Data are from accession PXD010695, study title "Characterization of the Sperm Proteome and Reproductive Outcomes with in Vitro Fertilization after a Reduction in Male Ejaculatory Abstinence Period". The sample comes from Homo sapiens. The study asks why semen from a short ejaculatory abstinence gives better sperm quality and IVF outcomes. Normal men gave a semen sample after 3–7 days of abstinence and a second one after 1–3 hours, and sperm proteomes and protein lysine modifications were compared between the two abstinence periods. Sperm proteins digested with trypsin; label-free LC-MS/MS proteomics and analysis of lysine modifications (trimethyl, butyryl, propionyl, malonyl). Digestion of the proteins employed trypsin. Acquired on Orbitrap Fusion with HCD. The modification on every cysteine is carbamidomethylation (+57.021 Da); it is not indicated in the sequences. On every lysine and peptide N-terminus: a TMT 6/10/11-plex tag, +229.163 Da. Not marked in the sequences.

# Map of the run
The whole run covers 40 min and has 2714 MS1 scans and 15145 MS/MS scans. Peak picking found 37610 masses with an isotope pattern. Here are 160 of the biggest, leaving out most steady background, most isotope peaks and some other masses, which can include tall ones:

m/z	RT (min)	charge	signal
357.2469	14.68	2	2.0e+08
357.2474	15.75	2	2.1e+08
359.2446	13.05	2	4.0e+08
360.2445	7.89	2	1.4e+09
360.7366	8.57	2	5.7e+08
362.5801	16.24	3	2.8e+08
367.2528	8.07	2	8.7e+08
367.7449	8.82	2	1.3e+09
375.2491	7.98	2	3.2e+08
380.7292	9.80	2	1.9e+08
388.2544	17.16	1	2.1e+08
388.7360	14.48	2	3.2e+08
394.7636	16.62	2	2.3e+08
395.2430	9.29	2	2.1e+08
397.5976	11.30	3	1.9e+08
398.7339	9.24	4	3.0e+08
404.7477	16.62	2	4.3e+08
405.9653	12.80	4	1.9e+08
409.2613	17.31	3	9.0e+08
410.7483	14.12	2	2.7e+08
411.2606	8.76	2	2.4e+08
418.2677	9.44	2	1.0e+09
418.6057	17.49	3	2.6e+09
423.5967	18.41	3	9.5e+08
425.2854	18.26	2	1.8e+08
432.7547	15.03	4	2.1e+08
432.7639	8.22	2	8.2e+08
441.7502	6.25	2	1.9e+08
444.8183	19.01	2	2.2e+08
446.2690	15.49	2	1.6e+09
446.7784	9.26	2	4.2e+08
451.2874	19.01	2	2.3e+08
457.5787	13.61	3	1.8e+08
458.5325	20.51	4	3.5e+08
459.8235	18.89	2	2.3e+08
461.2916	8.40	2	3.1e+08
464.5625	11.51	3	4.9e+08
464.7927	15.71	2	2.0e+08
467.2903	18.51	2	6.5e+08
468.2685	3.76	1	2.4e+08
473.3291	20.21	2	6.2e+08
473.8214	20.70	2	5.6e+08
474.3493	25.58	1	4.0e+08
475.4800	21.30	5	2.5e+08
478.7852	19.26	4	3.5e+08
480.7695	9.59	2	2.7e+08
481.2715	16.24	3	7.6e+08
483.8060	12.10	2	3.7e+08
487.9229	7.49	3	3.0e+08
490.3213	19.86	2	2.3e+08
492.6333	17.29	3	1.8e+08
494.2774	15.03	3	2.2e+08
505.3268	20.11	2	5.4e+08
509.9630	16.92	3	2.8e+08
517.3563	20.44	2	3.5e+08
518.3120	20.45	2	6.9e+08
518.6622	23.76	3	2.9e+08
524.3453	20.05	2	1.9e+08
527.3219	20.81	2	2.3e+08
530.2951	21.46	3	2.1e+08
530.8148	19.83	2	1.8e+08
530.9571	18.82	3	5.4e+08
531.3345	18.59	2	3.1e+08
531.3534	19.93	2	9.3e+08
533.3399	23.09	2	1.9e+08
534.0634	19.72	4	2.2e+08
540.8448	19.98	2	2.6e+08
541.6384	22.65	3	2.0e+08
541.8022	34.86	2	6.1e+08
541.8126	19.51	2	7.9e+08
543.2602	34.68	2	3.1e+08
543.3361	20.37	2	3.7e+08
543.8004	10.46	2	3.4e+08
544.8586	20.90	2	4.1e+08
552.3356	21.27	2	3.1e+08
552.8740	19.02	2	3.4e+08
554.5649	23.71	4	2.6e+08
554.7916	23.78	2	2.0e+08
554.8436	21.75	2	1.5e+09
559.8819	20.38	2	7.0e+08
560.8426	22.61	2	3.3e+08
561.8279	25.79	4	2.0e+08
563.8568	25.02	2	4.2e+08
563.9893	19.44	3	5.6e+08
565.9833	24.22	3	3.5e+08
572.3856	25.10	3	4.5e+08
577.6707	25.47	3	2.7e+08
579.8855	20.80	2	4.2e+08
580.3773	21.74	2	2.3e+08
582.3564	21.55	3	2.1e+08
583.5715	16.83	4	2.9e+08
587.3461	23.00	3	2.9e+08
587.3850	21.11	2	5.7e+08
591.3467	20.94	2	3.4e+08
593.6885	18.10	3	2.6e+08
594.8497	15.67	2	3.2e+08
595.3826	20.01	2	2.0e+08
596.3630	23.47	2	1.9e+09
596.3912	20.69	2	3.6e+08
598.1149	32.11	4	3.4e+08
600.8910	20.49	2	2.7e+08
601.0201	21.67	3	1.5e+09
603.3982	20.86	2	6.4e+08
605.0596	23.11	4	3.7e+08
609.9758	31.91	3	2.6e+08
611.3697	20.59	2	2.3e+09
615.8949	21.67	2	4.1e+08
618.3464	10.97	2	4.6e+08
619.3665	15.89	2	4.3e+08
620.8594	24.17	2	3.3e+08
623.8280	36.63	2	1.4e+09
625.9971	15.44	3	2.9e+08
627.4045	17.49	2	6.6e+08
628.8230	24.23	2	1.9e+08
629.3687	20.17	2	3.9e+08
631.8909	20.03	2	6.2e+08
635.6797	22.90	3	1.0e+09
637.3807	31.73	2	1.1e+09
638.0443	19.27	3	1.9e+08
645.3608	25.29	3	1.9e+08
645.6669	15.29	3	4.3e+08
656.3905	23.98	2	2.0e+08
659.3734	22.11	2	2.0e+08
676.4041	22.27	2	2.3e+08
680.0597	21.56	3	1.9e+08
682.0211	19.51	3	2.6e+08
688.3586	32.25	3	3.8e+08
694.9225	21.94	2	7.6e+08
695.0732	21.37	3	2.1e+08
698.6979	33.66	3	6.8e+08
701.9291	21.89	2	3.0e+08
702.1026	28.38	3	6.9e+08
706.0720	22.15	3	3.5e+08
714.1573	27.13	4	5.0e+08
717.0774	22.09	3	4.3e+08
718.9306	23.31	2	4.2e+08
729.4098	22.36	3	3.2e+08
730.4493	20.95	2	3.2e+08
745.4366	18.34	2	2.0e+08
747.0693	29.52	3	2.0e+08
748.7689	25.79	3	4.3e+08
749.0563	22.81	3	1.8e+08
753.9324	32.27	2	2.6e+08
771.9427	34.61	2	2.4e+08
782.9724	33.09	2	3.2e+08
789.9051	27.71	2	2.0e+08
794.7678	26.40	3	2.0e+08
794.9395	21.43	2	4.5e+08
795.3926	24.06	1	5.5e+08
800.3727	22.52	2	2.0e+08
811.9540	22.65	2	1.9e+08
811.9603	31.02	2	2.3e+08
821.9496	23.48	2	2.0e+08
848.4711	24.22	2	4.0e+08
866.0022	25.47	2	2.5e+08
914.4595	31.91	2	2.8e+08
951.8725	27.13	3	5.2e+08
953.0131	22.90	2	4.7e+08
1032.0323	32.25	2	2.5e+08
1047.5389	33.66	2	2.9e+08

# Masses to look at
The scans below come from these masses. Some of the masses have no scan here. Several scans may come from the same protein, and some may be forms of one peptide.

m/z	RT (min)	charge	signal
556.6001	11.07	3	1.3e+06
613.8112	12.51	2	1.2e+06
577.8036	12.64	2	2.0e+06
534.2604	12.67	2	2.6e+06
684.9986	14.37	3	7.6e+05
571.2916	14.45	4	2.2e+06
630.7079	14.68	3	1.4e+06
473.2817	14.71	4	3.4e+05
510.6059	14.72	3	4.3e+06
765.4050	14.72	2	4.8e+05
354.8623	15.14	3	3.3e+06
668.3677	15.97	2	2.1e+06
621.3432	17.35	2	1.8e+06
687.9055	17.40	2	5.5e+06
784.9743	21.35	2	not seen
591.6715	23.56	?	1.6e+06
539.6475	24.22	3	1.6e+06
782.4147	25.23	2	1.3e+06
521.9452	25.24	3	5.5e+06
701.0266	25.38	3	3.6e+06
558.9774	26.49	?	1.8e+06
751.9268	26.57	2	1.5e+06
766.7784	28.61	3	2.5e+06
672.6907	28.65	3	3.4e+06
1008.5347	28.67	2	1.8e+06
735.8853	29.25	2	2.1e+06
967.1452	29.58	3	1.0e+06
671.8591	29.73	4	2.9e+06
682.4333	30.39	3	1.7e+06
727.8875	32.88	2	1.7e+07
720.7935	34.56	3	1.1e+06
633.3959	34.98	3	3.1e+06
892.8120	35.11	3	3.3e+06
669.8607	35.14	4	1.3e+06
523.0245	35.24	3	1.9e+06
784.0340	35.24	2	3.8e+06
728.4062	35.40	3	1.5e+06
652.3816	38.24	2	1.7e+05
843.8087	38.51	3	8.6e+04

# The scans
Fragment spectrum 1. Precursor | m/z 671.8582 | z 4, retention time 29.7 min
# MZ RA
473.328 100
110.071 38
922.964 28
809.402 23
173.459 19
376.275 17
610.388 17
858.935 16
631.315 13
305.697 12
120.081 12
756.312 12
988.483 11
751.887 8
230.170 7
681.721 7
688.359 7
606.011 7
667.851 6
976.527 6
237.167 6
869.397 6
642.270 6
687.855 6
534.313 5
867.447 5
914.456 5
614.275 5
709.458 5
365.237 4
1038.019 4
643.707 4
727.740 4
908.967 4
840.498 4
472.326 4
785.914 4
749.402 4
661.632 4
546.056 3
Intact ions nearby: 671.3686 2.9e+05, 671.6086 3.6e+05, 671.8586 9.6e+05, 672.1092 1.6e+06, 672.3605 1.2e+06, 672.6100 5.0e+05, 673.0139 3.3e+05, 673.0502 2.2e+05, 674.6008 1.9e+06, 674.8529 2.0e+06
Putative IDs:
1. CLFTHN[Ammonia-loss]IYLQDVQMVHPK (confidence 0.65)
Fragment assignments:
- y1, 376.275
- y2, 473.328
- y2^2, 237.167
- y3, 610.388
- y3^2, 305.697
- y4, 709.458
- y5, 840.498
- y7^2, 534.313
- b8^2, 631.315
- b9^2, 687.855
- b10^2, 751.887
- b11^2, 809.402
- b12^2, 858.935
- b13^2, 922.964
- b14^2, 988.483
- b15^2, 1038.019
- b13-17^2, 914.456
- imm(H), 110.071
- imm(F), 120.081
- whole tag, 230.170
- b9^2+i, 688.359

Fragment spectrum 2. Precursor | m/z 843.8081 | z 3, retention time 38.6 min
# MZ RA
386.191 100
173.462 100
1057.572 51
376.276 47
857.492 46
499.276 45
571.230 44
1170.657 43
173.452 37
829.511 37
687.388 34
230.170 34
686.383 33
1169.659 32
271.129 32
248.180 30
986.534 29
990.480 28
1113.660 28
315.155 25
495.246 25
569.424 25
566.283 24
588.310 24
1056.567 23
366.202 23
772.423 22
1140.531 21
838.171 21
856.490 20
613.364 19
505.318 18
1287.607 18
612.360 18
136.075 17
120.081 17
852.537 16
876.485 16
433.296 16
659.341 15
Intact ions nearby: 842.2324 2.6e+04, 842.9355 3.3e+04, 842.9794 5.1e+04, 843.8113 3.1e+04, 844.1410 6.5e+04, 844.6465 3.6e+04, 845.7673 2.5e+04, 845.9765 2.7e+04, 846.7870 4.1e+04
Putative IDs:
1. ILLPEGFNPMQALEELEK (confidence 0.90)
Fragment assignments:
- y1, 376.276
- y2, 505.318
- y5, 876.485
- b3, 569.424
- b6, 852.537
- b8, 1113.660
- y8-18, 1170.657
- imm(F), 120.081
- whole tag, 230.170

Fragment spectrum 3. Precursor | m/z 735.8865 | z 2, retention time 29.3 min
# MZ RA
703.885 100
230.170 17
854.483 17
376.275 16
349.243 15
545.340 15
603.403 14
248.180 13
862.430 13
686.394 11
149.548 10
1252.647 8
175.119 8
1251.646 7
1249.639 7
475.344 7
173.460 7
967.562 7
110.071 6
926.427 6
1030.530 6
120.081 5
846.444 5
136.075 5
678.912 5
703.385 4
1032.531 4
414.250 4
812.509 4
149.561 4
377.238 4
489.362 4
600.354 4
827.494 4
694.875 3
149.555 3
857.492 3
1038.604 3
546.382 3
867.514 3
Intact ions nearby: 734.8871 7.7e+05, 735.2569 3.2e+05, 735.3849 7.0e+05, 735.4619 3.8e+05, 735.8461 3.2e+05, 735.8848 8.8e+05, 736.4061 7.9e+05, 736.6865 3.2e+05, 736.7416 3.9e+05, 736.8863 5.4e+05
Putative IDs:
1. FM[Oxidation]TWDVALSR (confidence 0.90)
Fragment assignments:
- y1, 175.119
- y5, 545.340
- y7, 846.444
- b1, 377.238
- b5, 926.427
- y9-64, 1030.530
- b5-64, 862.430
- b7-64, 1032.531
- a1, 349.243
- prec-64^2, 703.885
- imm(F), 120.081
- whole tag, 230.170

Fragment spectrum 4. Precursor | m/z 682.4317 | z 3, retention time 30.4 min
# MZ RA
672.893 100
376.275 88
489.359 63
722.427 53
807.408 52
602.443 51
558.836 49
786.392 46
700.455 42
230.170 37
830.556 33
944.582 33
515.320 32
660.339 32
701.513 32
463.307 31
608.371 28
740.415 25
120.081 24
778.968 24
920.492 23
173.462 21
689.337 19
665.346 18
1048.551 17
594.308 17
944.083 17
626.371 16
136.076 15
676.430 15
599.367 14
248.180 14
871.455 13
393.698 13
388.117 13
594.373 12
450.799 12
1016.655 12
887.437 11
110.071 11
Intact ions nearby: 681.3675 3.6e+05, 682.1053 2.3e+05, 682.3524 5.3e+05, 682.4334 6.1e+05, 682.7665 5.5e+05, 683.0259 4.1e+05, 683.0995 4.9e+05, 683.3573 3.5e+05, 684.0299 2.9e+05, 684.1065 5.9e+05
Putative IDs:
1. KEALESVEVLIK (confidence 0.99)
Fragment assignments:
- y1, 376.275
- y2, 489.359
- y3, 602.443
- y4, 701.513
- y5, 830.556
- y7, 1016.655
- b4^2, 450.799
- b5^2, 515.320
- b6^2, 558.836
- b7^2, 608.371
- b8^2, 672.893
- b9^2, 722.427
- b10^2, 778.968
- b7-18^2, 599.367
- prec-18^3, 676.430
- whole tag, 230.170
Likely co-fragmented peptide: TAEEFLQQMNYSK, charge 3, m/z 683.02; its peaks: y2 463.307, y3 626.371, b4 660.339, y4 740.415, b5 807.408, y5 871.455, b6 920.492, b7 1048.551

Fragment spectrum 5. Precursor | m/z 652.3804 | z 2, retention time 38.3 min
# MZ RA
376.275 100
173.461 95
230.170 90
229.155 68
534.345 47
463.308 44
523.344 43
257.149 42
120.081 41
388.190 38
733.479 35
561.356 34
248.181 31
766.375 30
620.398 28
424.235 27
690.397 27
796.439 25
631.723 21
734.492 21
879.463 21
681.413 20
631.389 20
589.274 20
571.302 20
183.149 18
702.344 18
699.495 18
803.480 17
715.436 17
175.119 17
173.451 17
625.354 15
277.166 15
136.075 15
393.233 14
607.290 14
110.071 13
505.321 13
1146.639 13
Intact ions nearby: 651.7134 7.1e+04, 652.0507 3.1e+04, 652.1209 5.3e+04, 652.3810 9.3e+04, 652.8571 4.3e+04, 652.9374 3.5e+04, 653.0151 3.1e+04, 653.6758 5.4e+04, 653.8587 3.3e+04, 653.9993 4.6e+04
Putative IDs: not identified

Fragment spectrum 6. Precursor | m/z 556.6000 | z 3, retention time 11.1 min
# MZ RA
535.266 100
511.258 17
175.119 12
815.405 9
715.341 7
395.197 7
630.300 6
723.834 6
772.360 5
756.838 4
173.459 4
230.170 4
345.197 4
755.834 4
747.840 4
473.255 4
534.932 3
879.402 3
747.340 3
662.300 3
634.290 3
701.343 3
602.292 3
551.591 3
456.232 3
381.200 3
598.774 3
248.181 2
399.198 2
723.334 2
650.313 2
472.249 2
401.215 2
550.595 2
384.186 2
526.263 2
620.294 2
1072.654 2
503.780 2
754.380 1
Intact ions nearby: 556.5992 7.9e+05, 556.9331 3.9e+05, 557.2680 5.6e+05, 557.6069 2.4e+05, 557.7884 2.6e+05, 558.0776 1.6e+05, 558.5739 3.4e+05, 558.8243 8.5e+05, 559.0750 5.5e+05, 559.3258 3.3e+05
Putative IDs:
1. DAGCRPYM[Oxidation]APER (confidence 0.99)
Fragment assignments:
- y1, 175.119
- y3, 401.215
- y4, 472.249
- y7, 879.402
- y11^2, 662.300
- b1, 345.197
- b3, 473.255
- b5^2, 395.197
- b8^2, 598.774
- b9^2, 634.290
- b11^2, 747.340
- y3-17, 384.186
- y7-64, 815.405
- y11-64^2, 630.300
- b5-17, 772.360
- prec-64^3, 535.266
- prec-18^3, 550.595
- whole tag, 230.170
- b11^2+i, 747.840

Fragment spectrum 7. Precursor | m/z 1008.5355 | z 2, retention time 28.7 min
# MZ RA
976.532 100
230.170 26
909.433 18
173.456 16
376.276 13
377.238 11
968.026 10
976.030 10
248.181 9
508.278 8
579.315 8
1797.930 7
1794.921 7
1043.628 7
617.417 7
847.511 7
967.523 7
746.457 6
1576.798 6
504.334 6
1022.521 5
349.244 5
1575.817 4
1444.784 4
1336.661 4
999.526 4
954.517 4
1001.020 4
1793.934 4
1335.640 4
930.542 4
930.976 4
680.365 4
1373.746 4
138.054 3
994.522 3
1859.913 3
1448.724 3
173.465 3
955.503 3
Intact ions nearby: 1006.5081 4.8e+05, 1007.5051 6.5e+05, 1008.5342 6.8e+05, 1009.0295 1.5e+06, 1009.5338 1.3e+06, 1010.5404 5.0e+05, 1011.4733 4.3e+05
Putative IDs:
1. FMATNDLM[Oxidation]TELQK (confidence 0.99)
Fragment assignments:
- y1, 376.276
- y2, 504.334
- y3, 617.417
- y4, 746.457
- y5, 847.511
- b1, 377.238
- b2, 508.278
- b3, 579.315
- b4, 680.365
- b6, 909.433
- b7, 1022.521
- y6-64, 930.542
- y6-18, 976.532
- y7-64, 1043.628
- y10-64, 1373.746
- y11-64, 1444.784
- y12-64, 1575.817
- b10-64, 1335.640
- b11-64, 1448.724
- a1, 349.244
- a7, 994.522
- prec-18^2, 999.526
- whole tag, 230.170

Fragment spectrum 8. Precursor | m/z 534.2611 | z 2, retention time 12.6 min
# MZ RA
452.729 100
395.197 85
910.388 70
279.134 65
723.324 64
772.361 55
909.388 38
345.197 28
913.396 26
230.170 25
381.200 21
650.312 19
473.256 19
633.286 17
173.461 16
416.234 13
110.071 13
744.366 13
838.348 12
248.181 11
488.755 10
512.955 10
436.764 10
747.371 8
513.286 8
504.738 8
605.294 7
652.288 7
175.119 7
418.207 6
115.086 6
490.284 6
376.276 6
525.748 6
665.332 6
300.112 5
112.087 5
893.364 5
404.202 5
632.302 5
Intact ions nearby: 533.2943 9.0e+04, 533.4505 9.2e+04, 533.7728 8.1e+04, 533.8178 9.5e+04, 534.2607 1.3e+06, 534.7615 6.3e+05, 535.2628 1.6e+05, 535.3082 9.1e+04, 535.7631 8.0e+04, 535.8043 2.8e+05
Relative to scan 6, this peptide measures about 600.27 Da lighter. Recurring here: scan 6's b1, b3 and b5^2. Shifted by that mass: that scan's y7 to 279.134 (y2 here).
Putative IDs:
1. DAGCRPY (confidence 0.95)
Fragment assignments:
- y2, 279.134
- y5, 652.288
- y6, 723.324
- b1, 345.197
- b2, 416.234
- b3, 473.256
- b4, 633.286
- b5^2, 395.197
- y3-17, 418.207
- b5-17, 772.361
- a4, 605.294
- prec-17^2, 525.748
- imm(R-17), 112.087
- whole tag, 230.170

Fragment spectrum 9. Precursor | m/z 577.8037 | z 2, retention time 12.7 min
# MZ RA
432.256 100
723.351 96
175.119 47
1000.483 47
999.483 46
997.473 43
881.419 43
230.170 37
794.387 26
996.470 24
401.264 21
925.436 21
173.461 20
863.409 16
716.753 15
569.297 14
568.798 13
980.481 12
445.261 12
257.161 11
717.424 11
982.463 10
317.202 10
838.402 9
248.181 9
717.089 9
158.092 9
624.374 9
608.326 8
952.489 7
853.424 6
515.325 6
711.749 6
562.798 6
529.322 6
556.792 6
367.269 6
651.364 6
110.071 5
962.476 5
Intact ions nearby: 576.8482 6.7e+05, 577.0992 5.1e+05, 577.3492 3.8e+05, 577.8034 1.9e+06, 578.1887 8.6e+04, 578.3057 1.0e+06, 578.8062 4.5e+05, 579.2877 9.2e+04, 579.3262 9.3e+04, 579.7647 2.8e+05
Putative IDs:
1. SQYDASVR (confidence 0.99)
Fragment assignments:
- y1, 175.119
- y4, 432.256
- y7, 838.402
- b1, 317.202
- b2, 445.261
- b3, 608.326
- b4, 723.351
- b5, 794.387
- b6, 881.419
- b7, 980.481
- y1-17, 158.092
- y2-17, 257.161
- b6-18, 863.409
- b7-18, 962.476
- a6, 853.424
- a7, 952.489
- prec-18^2, 568.798
- whole tag, 230.170
- prec-18^2+i, 569.297

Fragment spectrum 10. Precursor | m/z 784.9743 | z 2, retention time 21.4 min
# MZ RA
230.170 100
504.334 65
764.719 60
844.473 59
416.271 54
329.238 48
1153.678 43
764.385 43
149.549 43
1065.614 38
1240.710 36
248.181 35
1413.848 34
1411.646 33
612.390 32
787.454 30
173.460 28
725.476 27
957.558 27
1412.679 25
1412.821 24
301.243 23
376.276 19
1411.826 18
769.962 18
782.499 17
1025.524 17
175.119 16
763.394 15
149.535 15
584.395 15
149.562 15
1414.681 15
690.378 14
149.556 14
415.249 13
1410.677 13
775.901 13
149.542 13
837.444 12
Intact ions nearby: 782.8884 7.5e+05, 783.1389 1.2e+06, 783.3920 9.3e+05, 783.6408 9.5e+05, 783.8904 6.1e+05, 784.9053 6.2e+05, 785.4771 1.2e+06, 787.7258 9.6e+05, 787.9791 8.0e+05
Putative IDs:
1. VSPVLGPADQK (confidence 0.99)
Fragment assignments:
- y1, 376.276
- y2, 504.334
- y5, 787.454
- y6, 844.473
- y7, 957.558
- y9, 1153.678
- y10, 1240.710
- b1, 329.238
- b2, 416.271
- b4, 612.390
- b5, 725.476
- b6, 782.499
- b9, 1065.614
- a1, 301.243
- a4, 584.395
- whole tag, 230.170

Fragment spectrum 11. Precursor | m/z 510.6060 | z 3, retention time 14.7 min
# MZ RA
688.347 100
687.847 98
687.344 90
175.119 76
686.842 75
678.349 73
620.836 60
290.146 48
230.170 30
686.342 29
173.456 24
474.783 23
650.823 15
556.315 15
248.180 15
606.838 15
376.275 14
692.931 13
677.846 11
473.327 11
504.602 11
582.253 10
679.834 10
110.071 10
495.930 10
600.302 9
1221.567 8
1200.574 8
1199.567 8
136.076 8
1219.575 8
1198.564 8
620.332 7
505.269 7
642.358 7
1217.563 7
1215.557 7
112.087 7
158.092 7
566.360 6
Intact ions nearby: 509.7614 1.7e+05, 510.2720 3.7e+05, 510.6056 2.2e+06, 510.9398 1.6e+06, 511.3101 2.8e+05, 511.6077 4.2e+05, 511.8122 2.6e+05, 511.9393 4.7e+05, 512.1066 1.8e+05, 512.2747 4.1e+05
Putative IDs:
1. TMKEYEDR (confidence 0.99)
Fragment assignments:
- y1, 175.119
- y2, 290.146
- y4, 582.253
- y7^2, 600.302
- b4^2, 474.783
- b5^2, 556.315
- b6^2, 620.836
- b7^2, 678.349
- y1-17, 158.092
- prec-18^3, 504.602
- imm(R-17), 112.087
- imm(Y), 136.076
- whole tag, 230.170

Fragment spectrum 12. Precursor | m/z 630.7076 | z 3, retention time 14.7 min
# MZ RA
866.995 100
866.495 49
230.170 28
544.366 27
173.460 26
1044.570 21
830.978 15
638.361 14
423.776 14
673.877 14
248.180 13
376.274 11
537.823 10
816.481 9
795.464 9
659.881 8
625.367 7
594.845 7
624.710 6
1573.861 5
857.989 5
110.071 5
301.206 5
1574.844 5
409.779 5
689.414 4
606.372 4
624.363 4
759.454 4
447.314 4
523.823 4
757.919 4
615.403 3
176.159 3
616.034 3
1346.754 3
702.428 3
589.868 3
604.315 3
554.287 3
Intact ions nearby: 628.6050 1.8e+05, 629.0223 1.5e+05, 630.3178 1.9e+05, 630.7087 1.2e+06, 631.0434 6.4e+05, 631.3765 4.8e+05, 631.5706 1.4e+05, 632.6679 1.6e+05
Putative IDs:
1. ATSKPMGGSAPAK (confidence 0.99)
Fragment assignments:
- y1, 376.274
- y2, 447.314
- y3, 544.366
- y4, 615.403
- y5, 702.428
- y6, 759.454
- y7, 816.481
- y9, 1044.570
- y12^2, 795.464
- b1, 301.206
- b4^2, 423.776
- b6^2, 537.823
- b8^2, 594.845
- b9^2, 638.361
- b10, 1346.754
- b10^2, 673.877
- b12^2, 757.919
- prec-18^3, 624.710
- whole tag, 230.170

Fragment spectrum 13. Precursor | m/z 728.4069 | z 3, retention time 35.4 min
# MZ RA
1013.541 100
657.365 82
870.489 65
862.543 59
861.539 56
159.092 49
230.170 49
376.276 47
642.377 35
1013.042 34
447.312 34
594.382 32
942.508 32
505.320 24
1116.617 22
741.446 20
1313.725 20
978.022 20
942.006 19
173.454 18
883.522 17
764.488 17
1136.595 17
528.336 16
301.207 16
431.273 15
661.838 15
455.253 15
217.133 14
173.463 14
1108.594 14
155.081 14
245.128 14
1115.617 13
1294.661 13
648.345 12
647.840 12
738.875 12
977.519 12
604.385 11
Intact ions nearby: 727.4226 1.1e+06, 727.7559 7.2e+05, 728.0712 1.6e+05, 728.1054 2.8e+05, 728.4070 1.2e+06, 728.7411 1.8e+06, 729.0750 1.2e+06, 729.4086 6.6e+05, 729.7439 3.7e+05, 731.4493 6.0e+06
Putative IDs: no reliable match

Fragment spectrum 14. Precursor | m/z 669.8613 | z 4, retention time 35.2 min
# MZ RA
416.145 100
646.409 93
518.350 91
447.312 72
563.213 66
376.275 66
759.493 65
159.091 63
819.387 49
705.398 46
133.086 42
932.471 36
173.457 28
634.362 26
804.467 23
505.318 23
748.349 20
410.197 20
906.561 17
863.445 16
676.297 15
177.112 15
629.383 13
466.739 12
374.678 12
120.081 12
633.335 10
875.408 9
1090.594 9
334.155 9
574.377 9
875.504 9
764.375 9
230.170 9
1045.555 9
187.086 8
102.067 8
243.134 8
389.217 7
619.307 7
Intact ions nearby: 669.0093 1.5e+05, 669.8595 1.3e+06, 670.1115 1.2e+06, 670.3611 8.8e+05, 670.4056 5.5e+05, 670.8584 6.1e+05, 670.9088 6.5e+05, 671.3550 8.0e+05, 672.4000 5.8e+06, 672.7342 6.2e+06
Putative IDs:
1. SAACEALLEEIAVNTAVAEEK (confidence 0.99)
Fragment assignments:
- y1, 376.275
- y2, 505.318
- y3, 634.362
- y4, 705.398
- y5, 804.467
- y6, 875.504
- y8, 1090.594
- b4, 619.307
- b5, 748.349
- b6, 819.387
- b7, 932.471
- b8, 1045.555
- whole tag, 230.170

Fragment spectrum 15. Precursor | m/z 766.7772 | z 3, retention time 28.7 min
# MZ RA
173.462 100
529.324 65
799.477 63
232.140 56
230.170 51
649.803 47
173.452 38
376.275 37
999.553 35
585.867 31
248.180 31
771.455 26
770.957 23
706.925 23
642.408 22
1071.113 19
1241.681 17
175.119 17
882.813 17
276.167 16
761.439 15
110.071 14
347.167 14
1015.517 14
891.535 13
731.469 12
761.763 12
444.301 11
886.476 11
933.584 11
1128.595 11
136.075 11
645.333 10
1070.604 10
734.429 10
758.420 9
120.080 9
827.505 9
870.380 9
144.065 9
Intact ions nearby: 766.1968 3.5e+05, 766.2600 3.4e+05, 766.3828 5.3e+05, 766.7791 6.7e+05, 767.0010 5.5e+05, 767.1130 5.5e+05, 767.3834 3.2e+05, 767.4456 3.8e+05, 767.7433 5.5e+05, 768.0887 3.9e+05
Putative IDs:
1. KQNLDLLEQLQVAN[Deamidated]GR (confidence 0.99)
Fragment assignments:
- y1, 175.119
- y2, 232.140
- y3, 347.167
- y6, 645.333
- y7, 758.420
- y8, 886.476
- y9, 1015.517
- y10, 1128.595
- y11, 1241.681
- b5^2, 529.324
- b6^2, 585.867
- b7^2, 642.408
- b8^2, 706.925
- b9^2, 770.957
- b10^2, 827.505
- b11^2, 891.535
- whole tag, 230.170
- b9^2+i, 771.455

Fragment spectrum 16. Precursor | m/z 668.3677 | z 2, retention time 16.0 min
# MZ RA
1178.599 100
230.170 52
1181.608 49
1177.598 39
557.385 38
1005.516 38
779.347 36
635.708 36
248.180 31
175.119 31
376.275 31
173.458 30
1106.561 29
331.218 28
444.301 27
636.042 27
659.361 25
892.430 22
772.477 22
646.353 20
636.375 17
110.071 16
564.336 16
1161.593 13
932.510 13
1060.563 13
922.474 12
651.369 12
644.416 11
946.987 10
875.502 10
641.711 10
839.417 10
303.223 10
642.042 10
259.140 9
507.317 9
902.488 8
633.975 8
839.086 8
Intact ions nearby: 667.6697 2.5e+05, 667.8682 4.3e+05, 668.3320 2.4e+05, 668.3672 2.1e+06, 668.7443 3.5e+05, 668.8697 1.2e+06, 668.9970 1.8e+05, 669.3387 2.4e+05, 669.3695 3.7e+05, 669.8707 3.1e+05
Putative IDs:
1. TLISQCQTR (confidence 0.99)
Fragment assignments:
- y1, 175.119
- y6, 779.347
- y7, 892.430
- y8, 1005.516
- b1, 331.218
- b2, 444.301
- b3, 557.385
- b4, 644.416
- b5, 772.477
- b6, 932.510
- b7, 1060.563
- y2-17, 259.140
- a1, 303.223
- prec-18^2, 659.361
- whole tag, 230.170

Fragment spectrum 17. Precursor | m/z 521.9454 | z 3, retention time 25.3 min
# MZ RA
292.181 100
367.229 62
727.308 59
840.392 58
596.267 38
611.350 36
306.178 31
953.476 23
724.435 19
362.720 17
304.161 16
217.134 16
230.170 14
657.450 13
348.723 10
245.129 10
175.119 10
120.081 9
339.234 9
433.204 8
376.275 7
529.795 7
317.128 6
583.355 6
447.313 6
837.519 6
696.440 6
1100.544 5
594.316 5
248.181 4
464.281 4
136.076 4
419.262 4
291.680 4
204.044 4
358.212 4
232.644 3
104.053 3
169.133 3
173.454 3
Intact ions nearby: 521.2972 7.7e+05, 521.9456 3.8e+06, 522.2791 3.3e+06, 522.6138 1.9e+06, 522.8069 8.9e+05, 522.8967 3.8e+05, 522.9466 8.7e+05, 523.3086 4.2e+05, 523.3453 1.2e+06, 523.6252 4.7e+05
Putative IDs:
1. HPFILMYEER (confidence 0.99)
Fragment assignments:
- y1, 175.119
- y2, 304.161
- y3, 433.204
- y4, 596.267
- y5, 727.308
- y6, 840.392
- y7, 953.476
- y8, 1100.544
- b1, 367.229
- b2, 464.281
- b2^2, 232.644
- b3, 611.350
- b3^2, 306.178
- b4, 724.435
- b4^2, 362.720
- b5, 837.519
- b5^2, 419.262
- a1, 339.234
- a3, 583.355
- a4, 696.440
- internal-PF-28, 217.134
- internal-PF, 245.129
- internal-PFI, 358.212
- imm(M), 104.053
- imm(F), 120.081
- imm(Y), 136.076
- whole tag, 230.170

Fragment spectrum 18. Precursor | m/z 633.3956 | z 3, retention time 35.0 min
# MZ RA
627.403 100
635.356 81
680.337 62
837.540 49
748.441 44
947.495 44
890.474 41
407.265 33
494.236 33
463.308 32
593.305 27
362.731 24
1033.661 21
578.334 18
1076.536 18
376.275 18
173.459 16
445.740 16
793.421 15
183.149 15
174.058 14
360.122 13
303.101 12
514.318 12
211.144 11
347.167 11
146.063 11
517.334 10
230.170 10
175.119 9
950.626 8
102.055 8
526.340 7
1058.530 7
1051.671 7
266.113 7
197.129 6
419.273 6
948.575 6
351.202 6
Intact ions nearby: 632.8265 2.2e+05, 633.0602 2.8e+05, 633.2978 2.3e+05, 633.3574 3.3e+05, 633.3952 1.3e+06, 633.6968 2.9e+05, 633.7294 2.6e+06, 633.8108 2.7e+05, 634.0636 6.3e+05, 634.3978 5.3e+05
Putative IDs:
1. NLGIPIITVLGDSK (confidence 0.99)
Fragment assignments:
- y1, 376.275
- y2, 463.308
- y3, 578.334
- y4, 635.356
- y5, 748.441
- b3, 514.318
- b4, 627.403
- b6, 837.540
- b7, 950.626
- b8, 1051.671
- b8-18, 1033.661
- internal-IP-28, 183.149
- internal-IP, 211.144
- whole tag, 230.170

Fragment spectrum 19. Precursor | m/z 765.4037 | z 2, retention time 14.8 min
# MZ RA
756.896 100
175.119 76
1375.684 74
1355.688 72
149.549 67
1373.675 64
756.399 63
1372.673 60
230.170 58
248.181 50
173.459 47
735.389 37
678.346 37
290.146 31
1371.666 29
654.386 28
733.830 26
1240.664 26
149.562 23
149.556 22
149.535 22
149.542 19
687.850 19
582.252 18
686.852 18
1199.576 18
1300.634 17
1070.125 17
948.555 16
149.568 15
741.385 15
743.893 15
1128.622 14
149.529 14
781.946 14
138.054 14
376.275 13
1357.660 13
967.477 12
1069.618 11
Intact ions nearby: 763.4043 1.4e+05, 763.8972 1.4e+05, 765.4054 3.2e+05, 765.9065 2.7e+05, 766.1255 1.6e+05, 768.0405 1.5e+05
Same neutral mass as scan 11, at another charge and at about the same time. The peaks in common include that scan's b7^2, y1, y2 and y4.
Putative IDs:
1. TMKEYEDR (confidence 0.90)
Fragment assignments:
- y1, 175.119
- y2, 290.146
- y4, 582.252
- b4, 948.555
- b6, 1240.664
- b7, 1355.688
- b7^2, 678.346
- prec-18^2, 756.399
- prec-17^2, 756.896
- whole tag, 230.170

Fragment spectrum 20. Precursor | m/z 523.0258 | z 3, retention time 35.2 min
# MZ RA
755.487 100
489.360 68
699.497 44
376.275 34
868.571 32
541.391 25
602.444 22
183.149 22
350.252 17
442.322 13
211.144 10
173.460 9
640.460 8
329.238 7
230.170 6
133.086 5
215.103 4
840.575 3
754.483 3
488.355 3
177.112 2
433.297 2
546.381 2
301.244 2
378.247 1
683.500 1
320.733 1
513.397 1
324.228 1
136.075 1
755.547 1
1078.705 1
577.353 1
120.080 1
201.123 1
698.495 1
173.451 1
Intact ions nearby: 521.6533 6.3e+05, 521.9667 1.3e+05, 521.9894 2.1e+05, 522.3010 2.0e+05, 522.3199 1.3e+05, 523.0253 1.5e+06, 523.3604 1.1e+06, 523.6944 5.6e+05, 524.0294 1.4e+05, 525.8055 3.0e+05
Putative IDs:
1. VLVVDLPILK (confidence 0.99)
Fragment assignments:
- y1, 376.275
- y2, 489.360
- y3, 602.444
- y4, 699.497
- y4^2, 350.252
- b1, 329.238
- b2, 442.322
- b3, 541.391
- b4, 640.460
- b5, 755.487
- b6, 868.571
- b8, 1078.705
- a1, 301.244
- a3, 513.397
- a6, 840.575
- internal-LP-28, 183.149
- internal-LP, 211.144
- internal-VD, 215.103
- internal-LPI, 324.228
- whole tag, 230.170

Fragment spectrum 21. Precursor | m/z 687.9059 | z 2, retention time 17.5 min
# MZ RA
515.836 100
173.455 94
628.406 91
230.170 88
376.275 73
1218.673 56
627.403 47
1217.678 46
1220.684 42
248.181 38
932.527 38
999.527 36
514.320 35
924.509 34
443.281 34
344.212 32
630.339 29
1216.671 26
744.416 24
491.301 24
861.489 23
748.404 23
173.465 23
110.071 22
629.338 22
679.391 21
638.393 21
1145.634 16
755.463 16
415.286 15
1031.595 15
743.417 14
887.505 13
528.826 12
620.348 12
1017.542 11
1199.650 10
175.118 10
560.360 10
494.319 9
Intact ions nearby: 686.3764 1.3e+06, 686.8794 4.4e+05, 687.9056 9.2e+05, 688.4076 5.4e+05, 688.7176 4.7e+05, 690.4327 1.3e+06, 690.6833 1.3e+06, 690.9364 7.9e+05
Putative IDs:
1. NVALQEDK (confidence 0.99)
Fragment assignments:
- y1, 376.275
- y2, 491.301
- y3, 620.348
- y4, 748.404
- y5, 861.489
- y6, 932.527
- y7, 1031.595
- b1, 344.212
- b2, 443.281
- b3, 514.320
- b4, 627.403
- b5, 755.463
- b7, 999.527
- a2, 415.286
- prec-17^2, 679.391
- whole tag, 230.170

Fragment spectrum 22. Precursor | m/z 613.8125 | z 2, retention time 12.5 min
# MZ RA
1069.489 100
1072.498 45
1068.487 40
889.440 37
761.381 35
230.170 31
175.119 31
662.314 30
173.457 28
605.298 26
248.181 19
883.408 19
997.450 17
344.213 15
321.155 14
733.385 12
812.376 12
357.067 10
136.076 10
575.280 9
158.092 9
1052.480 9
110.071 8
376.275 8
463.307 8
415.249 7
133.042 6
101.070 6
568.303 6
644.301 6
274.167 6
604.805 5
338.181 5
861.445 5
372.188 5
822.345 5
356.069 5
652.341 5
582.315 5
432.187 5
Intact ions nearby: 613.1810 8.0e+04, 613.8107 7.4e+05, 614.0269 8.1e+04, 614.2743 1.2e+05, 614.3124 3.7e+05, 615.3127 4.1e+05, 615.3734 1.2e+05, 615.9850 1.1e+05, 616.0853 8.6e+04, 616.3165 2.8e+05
Putative IDs:
1. NACSVQYR (confidence 0.99)
Fragment assignments:
- y1, 175.119
- y2, 338.181
- y5, 652.341
- y6, 812.376
- y7, 883.408
- b1, 344.213
- b2, 415.249
- b3, 575.280
- b4, 662.314
- b5, 761.381
- b6, 889.440
- y1-17, 158.092
- y2-17, 321.155
- b4-18, 644.301
- a5, 733.385
- a6, 861.445
- prec-18^2, 604.805
- prec-17^2, 605.298
- imm(Q), 101.070
- imm(C(cam)), 133.042
- imm(Y), 136.076
- whole tag, 230.170

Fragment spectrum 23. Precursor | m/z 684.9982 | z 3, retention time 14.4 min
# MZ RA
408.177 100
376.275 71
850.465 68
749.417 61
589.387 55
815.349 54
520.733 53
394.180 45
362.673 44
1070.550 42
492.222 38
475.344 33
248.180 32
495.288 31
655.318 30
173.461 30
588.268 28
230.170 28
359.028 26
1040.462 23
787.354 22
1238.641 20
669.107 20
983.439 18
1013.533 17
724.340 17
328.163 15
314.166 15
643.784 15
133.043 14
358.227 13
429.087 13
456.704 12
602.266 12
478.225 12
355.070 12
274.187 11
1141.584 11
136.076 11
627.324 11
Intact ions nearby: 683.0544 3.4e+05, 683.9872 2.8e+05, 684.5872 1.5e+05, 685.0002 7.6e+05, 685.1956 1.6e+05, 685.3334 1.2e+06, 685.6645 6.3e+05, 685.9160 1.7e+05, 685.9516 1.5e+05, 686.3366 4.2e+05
Putative IDs:
1. QHCCPAGYTCNVK (confidence 0.99)
Fragment assignments:
- y1, 376.275
- y2, 475.344
- y3, 589.387
- y4, 749.417
- y5, 850.465
- y6, 1013.533
- y7, 1070.550
- y8, 1141.584
- y9, 1238.641
- b1, 358.227
- b2, 495.288
- b3, 655.318
- b3^2, 328.163
- b4, 815.349
- b4^2, 408.177
- b5^2, 456.704
- b6, 983.439
- b6^2, 492.222
- b7, 1040.462
- b7^2, 520.733
- b8^2, 602.266
- b9-18^2, 643.784
- a3, 627.324
- a4, 787.354
- imm(C(cam)), 133.043
- imm(Y), 136.076
- whole tag, 230.170

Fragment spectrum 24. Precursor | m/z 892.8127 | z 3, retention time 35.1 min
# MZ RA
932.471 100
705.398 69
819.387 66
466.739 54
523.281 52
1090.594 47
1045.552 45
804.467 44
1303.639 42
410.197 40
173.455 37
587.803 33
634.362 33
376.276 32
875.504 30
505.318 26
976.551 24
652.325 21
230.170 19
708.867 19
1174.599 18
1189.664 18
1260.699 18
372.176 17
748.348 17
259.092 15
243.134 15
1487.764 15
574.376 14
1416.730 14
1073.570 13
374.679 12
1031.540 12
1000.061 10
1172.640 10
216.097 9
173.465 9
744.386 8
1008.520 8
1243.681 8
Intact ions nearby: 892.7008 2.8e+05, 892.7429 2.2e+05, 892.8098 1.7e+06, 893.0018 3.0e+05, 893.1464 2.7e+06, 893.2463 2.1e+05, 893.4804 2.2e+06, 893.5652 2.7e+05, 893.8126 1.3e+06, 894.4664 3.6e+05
The same neutral mass as scan 14, at another charge and at about the same time. Recurring here: scan 14's b8, y1, y2, y3, y4, y5, y6 and y8.
Putative IDs:
1. SAACEALLEEIAVNTAVAEEK (confidence 0.99)
Fragment assignments:
- y1, 376.276
- y2, 505.318
- y3, 634.362
- y4, 705.398
- y5, 804.467
- y6, 875.504
- y7, 976.551
- y8, 1090.594
- y9, 1189.664
- y10, 1260.699
- b5, 748.348
- b6, 819.387
- b7, 932.471
- b8, 1045.552
- b9, 1174.599
- b10, 1303.639
- b11, 1416.730
- b12, 1487.764
- y8-17, 1073.570
- y9-17, 1172.640
- y10-17, 1243.681
- internal-NT, 216.097
- internal-LE, 243.134
- internal-EE, 259.092
- internal-LEE, 372.176
- whole tag, 230.170

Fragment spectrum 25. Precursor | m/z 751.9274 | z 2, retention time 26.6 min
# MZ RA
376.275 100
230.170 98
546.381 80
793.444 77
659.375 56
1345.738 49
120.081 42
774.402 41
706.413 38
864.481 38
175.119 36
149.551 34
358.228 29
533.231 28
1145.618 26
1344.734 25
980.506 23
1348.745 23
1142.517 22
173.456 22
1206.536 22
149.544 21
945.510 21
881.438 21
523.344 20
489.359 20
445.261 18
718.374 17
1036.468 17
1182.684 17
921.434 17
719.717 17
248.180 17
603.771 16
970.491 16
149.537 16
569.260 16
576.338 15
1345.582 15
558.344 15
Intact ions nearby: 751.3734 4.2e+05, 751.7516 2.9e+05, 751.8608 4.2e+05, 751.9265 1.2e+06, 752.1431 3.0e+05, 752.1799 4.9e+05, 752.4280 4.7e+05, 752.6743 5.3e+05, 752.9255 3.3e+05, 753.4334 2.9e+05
Putative IDs:
1. QSICYVFK (confidence 0.99)
Fragment assignments:
- y1, 376.275
- y2, 523.344
- y5, 945.510
- y7, 1145.618
- b1, 358.228
- b2, 445.261
- b3, 558.344
- b4, 718.374
- b5, 881.438
- b6, 980.506
- imm(F), 120.081
- whole tag, 230.170

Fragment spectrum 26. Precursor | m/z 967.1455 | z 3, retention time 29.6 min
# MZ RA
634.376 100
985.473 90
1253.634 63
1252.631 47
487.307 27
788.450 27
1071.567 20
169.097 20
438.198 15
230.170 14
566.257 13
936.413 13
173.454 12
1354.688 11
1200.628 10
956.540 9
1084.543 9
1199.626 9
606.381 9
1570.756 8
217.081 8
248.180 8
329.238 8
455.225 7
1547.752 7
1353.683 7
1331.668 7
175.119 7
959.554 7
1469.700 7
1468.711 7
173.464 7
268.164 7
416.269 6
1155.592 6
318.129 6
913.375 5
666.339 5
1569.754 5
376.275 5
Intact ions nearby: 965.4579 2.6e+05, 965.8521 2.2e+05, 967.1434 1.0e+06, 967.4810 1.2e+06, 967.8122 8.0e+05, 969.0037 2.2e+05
Putative IDs:
1. VSAFPGPADQMTDTPAVPSTFYSQR (confidence 0.99)
Fragment assignments:
- y1, 175.119
- y8, 985.473
- y9, 1084.543
- y11, 1252.631
- y12, 1353.683
- y13, 1468.711
- y14, 1569.754
- b1, 329.238
- b2, 416.269
- b3, 487.307
- b4, 634.376
- b6, 788.450
- b8, 956.540
- b9, 1071.567
- b10, 1199.626
- a4, 606.381
- internal-PA, 169.097
- internal-TD, 217.081
- internal-PAV, 268.164
- internal-TDT, 318.129
- internal-PGPAD, 438.198
- internal-PGPADQ, 566.257
- whole tag, 230.170
- b10+i, 1200.628
- y11+i, 1253.634
- y12+i, 1354.688
- y14+i, 1570.756

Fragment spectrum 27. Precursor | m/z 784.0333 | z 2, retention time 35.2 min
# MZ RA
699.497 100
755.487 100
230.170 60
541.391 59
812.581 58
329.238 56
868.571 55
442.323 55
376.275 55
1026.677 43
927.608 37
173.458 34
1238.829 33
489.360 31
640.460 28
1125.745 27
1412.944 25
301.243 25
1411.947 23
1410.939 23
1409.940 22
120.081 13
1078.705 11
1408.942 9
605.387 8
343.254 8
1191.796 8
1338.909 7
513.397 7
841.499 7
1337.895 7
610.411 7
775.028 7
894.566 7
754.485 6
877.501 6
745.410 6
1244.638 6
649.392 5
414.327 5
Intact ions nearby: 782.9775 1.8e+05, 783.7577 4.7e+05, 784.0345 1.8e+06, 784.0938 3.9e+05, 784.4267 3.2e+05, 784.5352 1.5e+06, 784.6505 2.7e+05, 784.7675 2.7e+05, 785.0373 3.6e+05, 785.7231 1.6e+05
Same neutral mass as scan 20, at another charge and at about the same time. Recurring here: that scan's b3, b4, b5, b6, b8, y1, y2 and y4.
Putative IDs:
1. VLVVDLPILK (confidence 0.99)
Fragment assignments:
- y1, 376.275
- y2, 489.360
- y4, 699.497
- y5, 812.581
- y6, 927.608
- y7, 1026.677
- y8, 1125.745
- y9, 1238.829
- b1, 329.238
- b2, 442.323
- b3, 541.391
- b4, 640.460
- b5, 755.487
- b6, 868.571
- b8, 1078.705
- b9, 1191.796
- a1, 301.243
- a2, 414.327
- a3, 513.397
- prec-18^2, 775.028
- whole tag, 230.170

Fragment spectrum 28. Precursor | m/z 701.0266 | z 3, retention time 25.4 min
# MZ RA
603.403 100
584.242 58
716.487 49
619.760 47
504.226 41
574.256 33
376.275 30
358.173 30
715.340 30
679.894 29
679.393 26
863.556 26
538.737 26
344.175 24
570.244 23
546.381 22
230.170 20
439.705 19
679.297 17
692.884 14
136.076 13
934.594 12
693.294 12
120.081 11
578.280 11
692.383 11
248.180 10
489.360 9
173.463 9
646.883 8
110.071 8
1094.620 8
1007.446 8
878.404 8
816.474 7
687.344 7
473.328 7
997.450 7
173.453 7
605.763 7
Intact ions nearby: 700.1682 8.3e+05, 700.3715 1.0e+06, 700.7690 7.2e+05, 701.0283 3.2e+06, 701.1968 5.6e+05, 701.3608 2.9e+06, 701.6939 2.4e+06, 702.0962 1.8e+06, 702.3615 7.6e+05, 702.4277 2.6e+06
Putative IDs:
1. TCSHYECAFLGGLK (confidence 0.99)
Fragment assignments:
- y1, 376.275
- y2, 489.360
- y3, 546.381
- y4, 603.403
- y5, 716.487
- y6, 863.556
- y7, 934.594
- y8, 1094.620
- b3, 578.280
- b4, 715.340
- b4^2, 358.173
- b5, 878.404
- b5^2, 439.705
- b6, 1007.446
- b6^2, 504.226
- b7^2, 584.242
- b8^2, 619.760
- b9^2, 693.294
- a4, 687.344
- imm(H), 110.071
- imm(F), 120.081
- imm(Y), 136.076
- whole tag, 230.170

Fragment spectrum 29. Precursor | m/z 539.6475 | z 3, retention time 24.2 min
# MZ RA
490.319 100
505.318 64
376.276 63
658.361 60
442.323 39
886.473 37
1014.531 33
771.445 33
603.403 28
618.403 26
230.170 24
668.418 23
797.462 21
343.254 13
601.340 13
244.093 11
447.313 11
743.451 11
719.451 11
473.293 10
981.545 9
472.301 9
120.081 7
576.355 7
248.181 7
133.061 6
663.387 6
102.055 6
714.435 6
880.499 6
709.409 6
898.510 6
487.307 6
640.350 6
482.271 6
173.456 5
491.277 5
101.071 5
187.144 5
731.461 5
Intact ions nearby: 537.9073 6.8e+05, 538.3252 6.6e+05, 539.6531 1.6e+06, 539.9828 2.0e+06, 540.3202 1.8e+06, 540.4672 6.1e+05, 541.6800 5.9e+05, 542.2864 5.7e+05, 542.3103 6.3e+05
Putative IDs:
1. IEEGLDQINK (confidence 0.99)
Fragment assignments:
- y1, 376.276
- y2, 490.319
- y3, 603.403
- y4, 731.461
- b1, 343.254
- b2, 472.301
- b3, 601.340
- b4, 658.361
- b5, 771.445
- b6, 886.473
- b7, 1014.531
- y2-17, 473.293
- y4-17, 714.435
- b4-18, 640.350
- a5, 743.451
- internal-DQ, 244.093
- imm(Q), 101.071
- imm(E), 102.055
- whole tag, 230.170
Likely co-fragmented peptide: LVPEETTLEK, charge 3, m/z 539.66; its peaks: b2 442.323, y2 505.318, y3 618.403, b4 668.418, y4 719.451, b5 797.462, b6 898.510

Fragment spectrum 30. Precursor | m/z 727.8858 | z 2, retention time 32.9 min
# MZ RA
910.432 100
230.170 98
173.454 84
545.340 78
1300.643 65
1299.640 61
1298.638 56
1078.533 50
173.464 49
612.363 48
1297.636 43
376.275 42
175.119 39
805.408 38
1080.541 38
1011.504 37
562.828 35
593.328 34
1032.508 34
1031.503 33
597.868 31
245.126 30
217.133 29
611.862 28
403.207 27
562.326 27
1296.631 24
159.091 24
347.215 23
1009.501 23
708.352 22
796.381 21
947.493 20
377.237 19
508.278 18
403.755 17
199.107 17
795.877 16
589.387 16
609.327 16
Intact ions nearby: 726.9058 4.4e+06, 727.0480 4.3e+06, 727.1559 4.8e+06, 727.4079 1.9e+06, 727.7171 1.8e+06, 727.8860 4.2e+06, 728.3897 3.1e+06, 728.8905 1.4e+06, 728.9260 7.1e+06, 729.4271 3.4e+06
Relative to scan 3, the neutral mass is about 16.00 Da lighter. Shared peaks include scan 3's b1, y1 and y5. Shifted by that mass: scan 3's b5 to 910.432.
Putative IDs:
1. FMTWDVALSR (confidence 0.99)
Fragment assignments:
- y1, 175.119
- y5, 545.340
- y8, 947.493
- y9, 1078.533
- b1, 377.237
- b2, 508.278
- b3, 609.327
- b5, 910.432
- b6, 1009.501
- b7, 1080.541
- y2-17, 245.126
- imm(W), 159.091
- whole tag, 230.170
Likely co-fragmented peptide: AVVHGILM[Oxidation]GVPVPFPIPEPDGCK, charge 4, m/z 726.65; its peaks: y1 376.275, y3 593.328, y4 708.352, y5 805.408, y7 1031.503

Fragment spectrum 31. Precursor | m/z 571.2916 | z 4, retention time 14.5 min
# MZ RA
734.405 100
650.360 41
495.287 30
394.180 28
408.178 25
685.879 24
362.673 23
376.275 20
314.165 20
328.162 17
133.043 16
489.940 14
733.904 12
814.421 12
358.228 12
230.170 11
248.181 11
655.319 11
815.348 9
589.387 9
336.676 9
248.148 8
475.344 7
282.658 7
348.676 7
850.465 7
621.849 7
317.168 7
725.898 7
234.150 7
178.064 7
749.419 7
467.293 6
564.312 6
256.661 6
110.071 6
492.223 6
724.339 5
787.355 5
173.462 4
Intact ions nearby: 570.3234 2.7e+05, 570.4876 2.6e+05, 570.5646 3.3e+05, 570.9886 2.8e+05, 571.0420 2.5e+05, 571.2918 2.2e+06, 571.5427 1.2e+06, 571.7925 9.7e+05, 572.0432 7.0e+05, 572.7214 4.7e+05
Putative IDs:
1. QHCCPAGYTCNVKAR as its M+2 isotope (confidence 0.25)
Fragment assignments:
- b1, 358.228
- b2, 495.287
- b2^2, 248.148
- b3, 655.319
- b3^2, 328.162
- b4, 815.348
- b4^2, 408.178
- b6^2, 492.223
- a2, 467.293
- a4, 787.355
- imm(H), 110.071
- imm(C(cam)), 133.043
- whole tag, 230.170

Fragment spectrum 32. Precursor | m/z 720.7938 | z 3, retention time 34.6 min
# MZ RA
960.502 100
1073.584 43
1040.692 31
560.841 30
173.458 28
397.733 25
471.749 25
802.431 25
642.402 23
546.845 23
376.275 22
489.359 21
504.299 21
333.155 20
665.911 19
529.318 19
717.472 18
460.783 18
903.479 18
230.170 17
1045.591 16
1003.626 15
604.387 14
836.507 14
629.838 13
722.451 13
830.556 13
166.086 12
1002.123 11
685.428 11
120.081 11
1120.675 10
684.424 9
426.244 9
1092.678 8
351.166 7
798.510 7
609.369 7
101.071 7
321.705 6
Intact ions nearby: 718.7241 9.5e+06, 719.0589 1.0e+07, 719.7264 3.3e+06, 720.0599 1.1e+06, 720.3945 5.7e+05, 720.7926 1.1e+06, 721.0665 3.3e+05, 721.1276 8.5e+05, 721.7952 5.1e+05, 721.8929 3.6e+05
Putative IDs:
1. AFKDSIPLLLDLK (confidence 0.99)
Fragment assignments:
- y1, 376.275
- y2, 489.359
- y3, 604.387
- y4, 717.472
- y5, 830.556
- y7, 1040.692
- b4^2, 460.783
- b5^2, 504.299
- b6, 1120.675
- b6^2, 560.841
- b7^2, 609.369
- b8^2, 665.911
- b9^2, 722.451
- b11^2, 836.507
- a6, 1092.678
- imm(F), 120.081
- whole tag, 230.170

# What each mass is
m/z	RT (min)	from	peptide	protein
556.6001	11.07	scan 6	DAGCRPYM[Oxidation]APER	MAP2K4
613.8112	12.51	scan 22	NACSVQYR	DOCK4
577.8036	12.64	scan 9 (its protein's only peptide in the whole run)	SQYDASVR	CCDC150 (rests on one peptide)
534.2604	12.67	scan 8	DAGCRPY	MAP2K4
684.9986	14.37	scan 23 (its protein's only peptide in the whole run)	QHCCPAGYTCNVK	GRN (rests on one peptide)
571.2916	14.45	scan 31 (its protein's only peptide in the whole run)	QHCCPAGYTCNVKAR as its M+2 isotope (only a guess)	GRN, if the peptide is right (rests on one peptide)
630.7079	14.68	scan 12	ATSKPMGGSAPAK	CKAP5
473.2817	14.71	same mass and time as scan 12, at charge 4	ATSKPMGGSAPAK	CKAP5
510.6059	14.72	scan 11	TMKEYEDR	DNAH10
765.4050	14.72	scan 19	TMKEYEDR	DNAH10
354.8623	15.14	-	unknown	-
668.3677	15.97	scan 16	TLISQCQTR	DOCK4
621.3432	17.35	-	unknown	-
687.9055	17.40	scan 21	NVALQEDK	DNAH10
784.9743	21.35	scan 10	VSPVLGPADQK	ALMS1
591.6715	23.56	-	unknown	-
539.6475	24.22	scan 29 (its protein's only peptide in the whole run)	IEEGLDQINK	SNAP23 (rests on one peptide)
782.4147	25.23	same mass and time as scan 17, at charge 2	HPFILMYEER	MAP2K4
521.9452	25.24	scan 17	HPFILMYEER	MAP2K4
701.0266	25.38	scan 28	TCSHYECAFLGGLK	ART3
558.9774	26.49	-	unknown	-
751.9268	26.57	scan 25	QSICYVFK	TBC1D1
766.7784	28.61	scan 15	KQNLDLLEQLQVAN[Deamidated]GR	TBC1D1
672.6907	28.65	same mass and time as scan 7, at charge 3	FMATNDLM[Oxidation]TELQK	CAND1
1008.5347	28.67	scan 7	FMATNDLM[Oxidation]TELQK	CAND1
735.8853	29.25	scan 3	FM[Oxidation]TWDVALSR	GLIPR1L2
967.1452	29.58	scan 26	VSAFPGPADQMTDTPAVPSTFYSQR	ALMS1
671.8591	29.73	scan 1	CLFTHN[Ammonia-loss]IYLQDVQMVHPK (uncertain)	GLIPR1L2, if the peptide is right
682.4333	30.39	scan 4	KEALESVEVLIK	CKAP5
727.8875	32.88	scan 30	FMTWDVALSR	GLIPR1L2
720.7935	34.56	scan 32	AFKDSIPLLLDLK	DNAH10
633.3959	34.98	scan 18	NLGIPIITVLGDSK	CKAP5
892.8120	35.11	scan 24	SAACEALLEEIAVNTAVAEEK	DNAH10
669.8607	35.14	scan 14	SAACEALLEEIAVNTAVAEEK	DNAH10
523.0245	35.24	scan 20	VLVVDLPILK	DNAH10
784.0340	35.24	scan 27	VLVVDLPILK	DNAH10
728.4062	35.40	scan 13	unknown	-
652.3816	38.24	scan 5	unknown	-
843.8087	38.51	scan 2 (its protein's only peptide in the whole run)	ILLPEGFNPMQALEELEK	WDR81 (rests on one peptide)

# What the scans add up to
- Scans 4, 12 and 18: 3 peptides of Cytoskeleton-associated protein 5 (CKAP5, Q14008). These scans cover residues 297-308, 941-954 and 1090-1102 of its 2032 residues.
- Scans 6, 8 and 17: 3 peptides of Dual specificity mitogen-activated protein kinase kinase 4 (MAP2K4, P45985). These scans cover residues 263-274 and 364-373 of its 399 residues.
- Scans 10 and 26: 2 peptides of Centrosome-associated protein ALMS1 (ALMS1, Q8TCU4). These scans cover residues 1076-1100 and 1218-1228 of its 4168 residues.
- Scans 11, 14, 19, 20, 21, 24, 27 and 32: 5 peptides of Dynein axonemal heavy chain 10 (DNAH10, Q8IVF4). These scans cover residues 614-621, 693-700, 1327-1339, 3079-3099 and 4402-4411 of its 4471 residues.
- Scans 15 and 25: 2 peptides of TBC1 domain family member 1 (TBC1D1, Q86TI0). These scans cover residues 126-133 and 1092-1107 of its 1168 residues.
- Scans 16 and 22: 2 peptides of Dedicator of cytokinesis protein 4 (DOCK4, Q8N1I0). These scans cover residues 291-298 and 1485-1493 of its 1966 residues.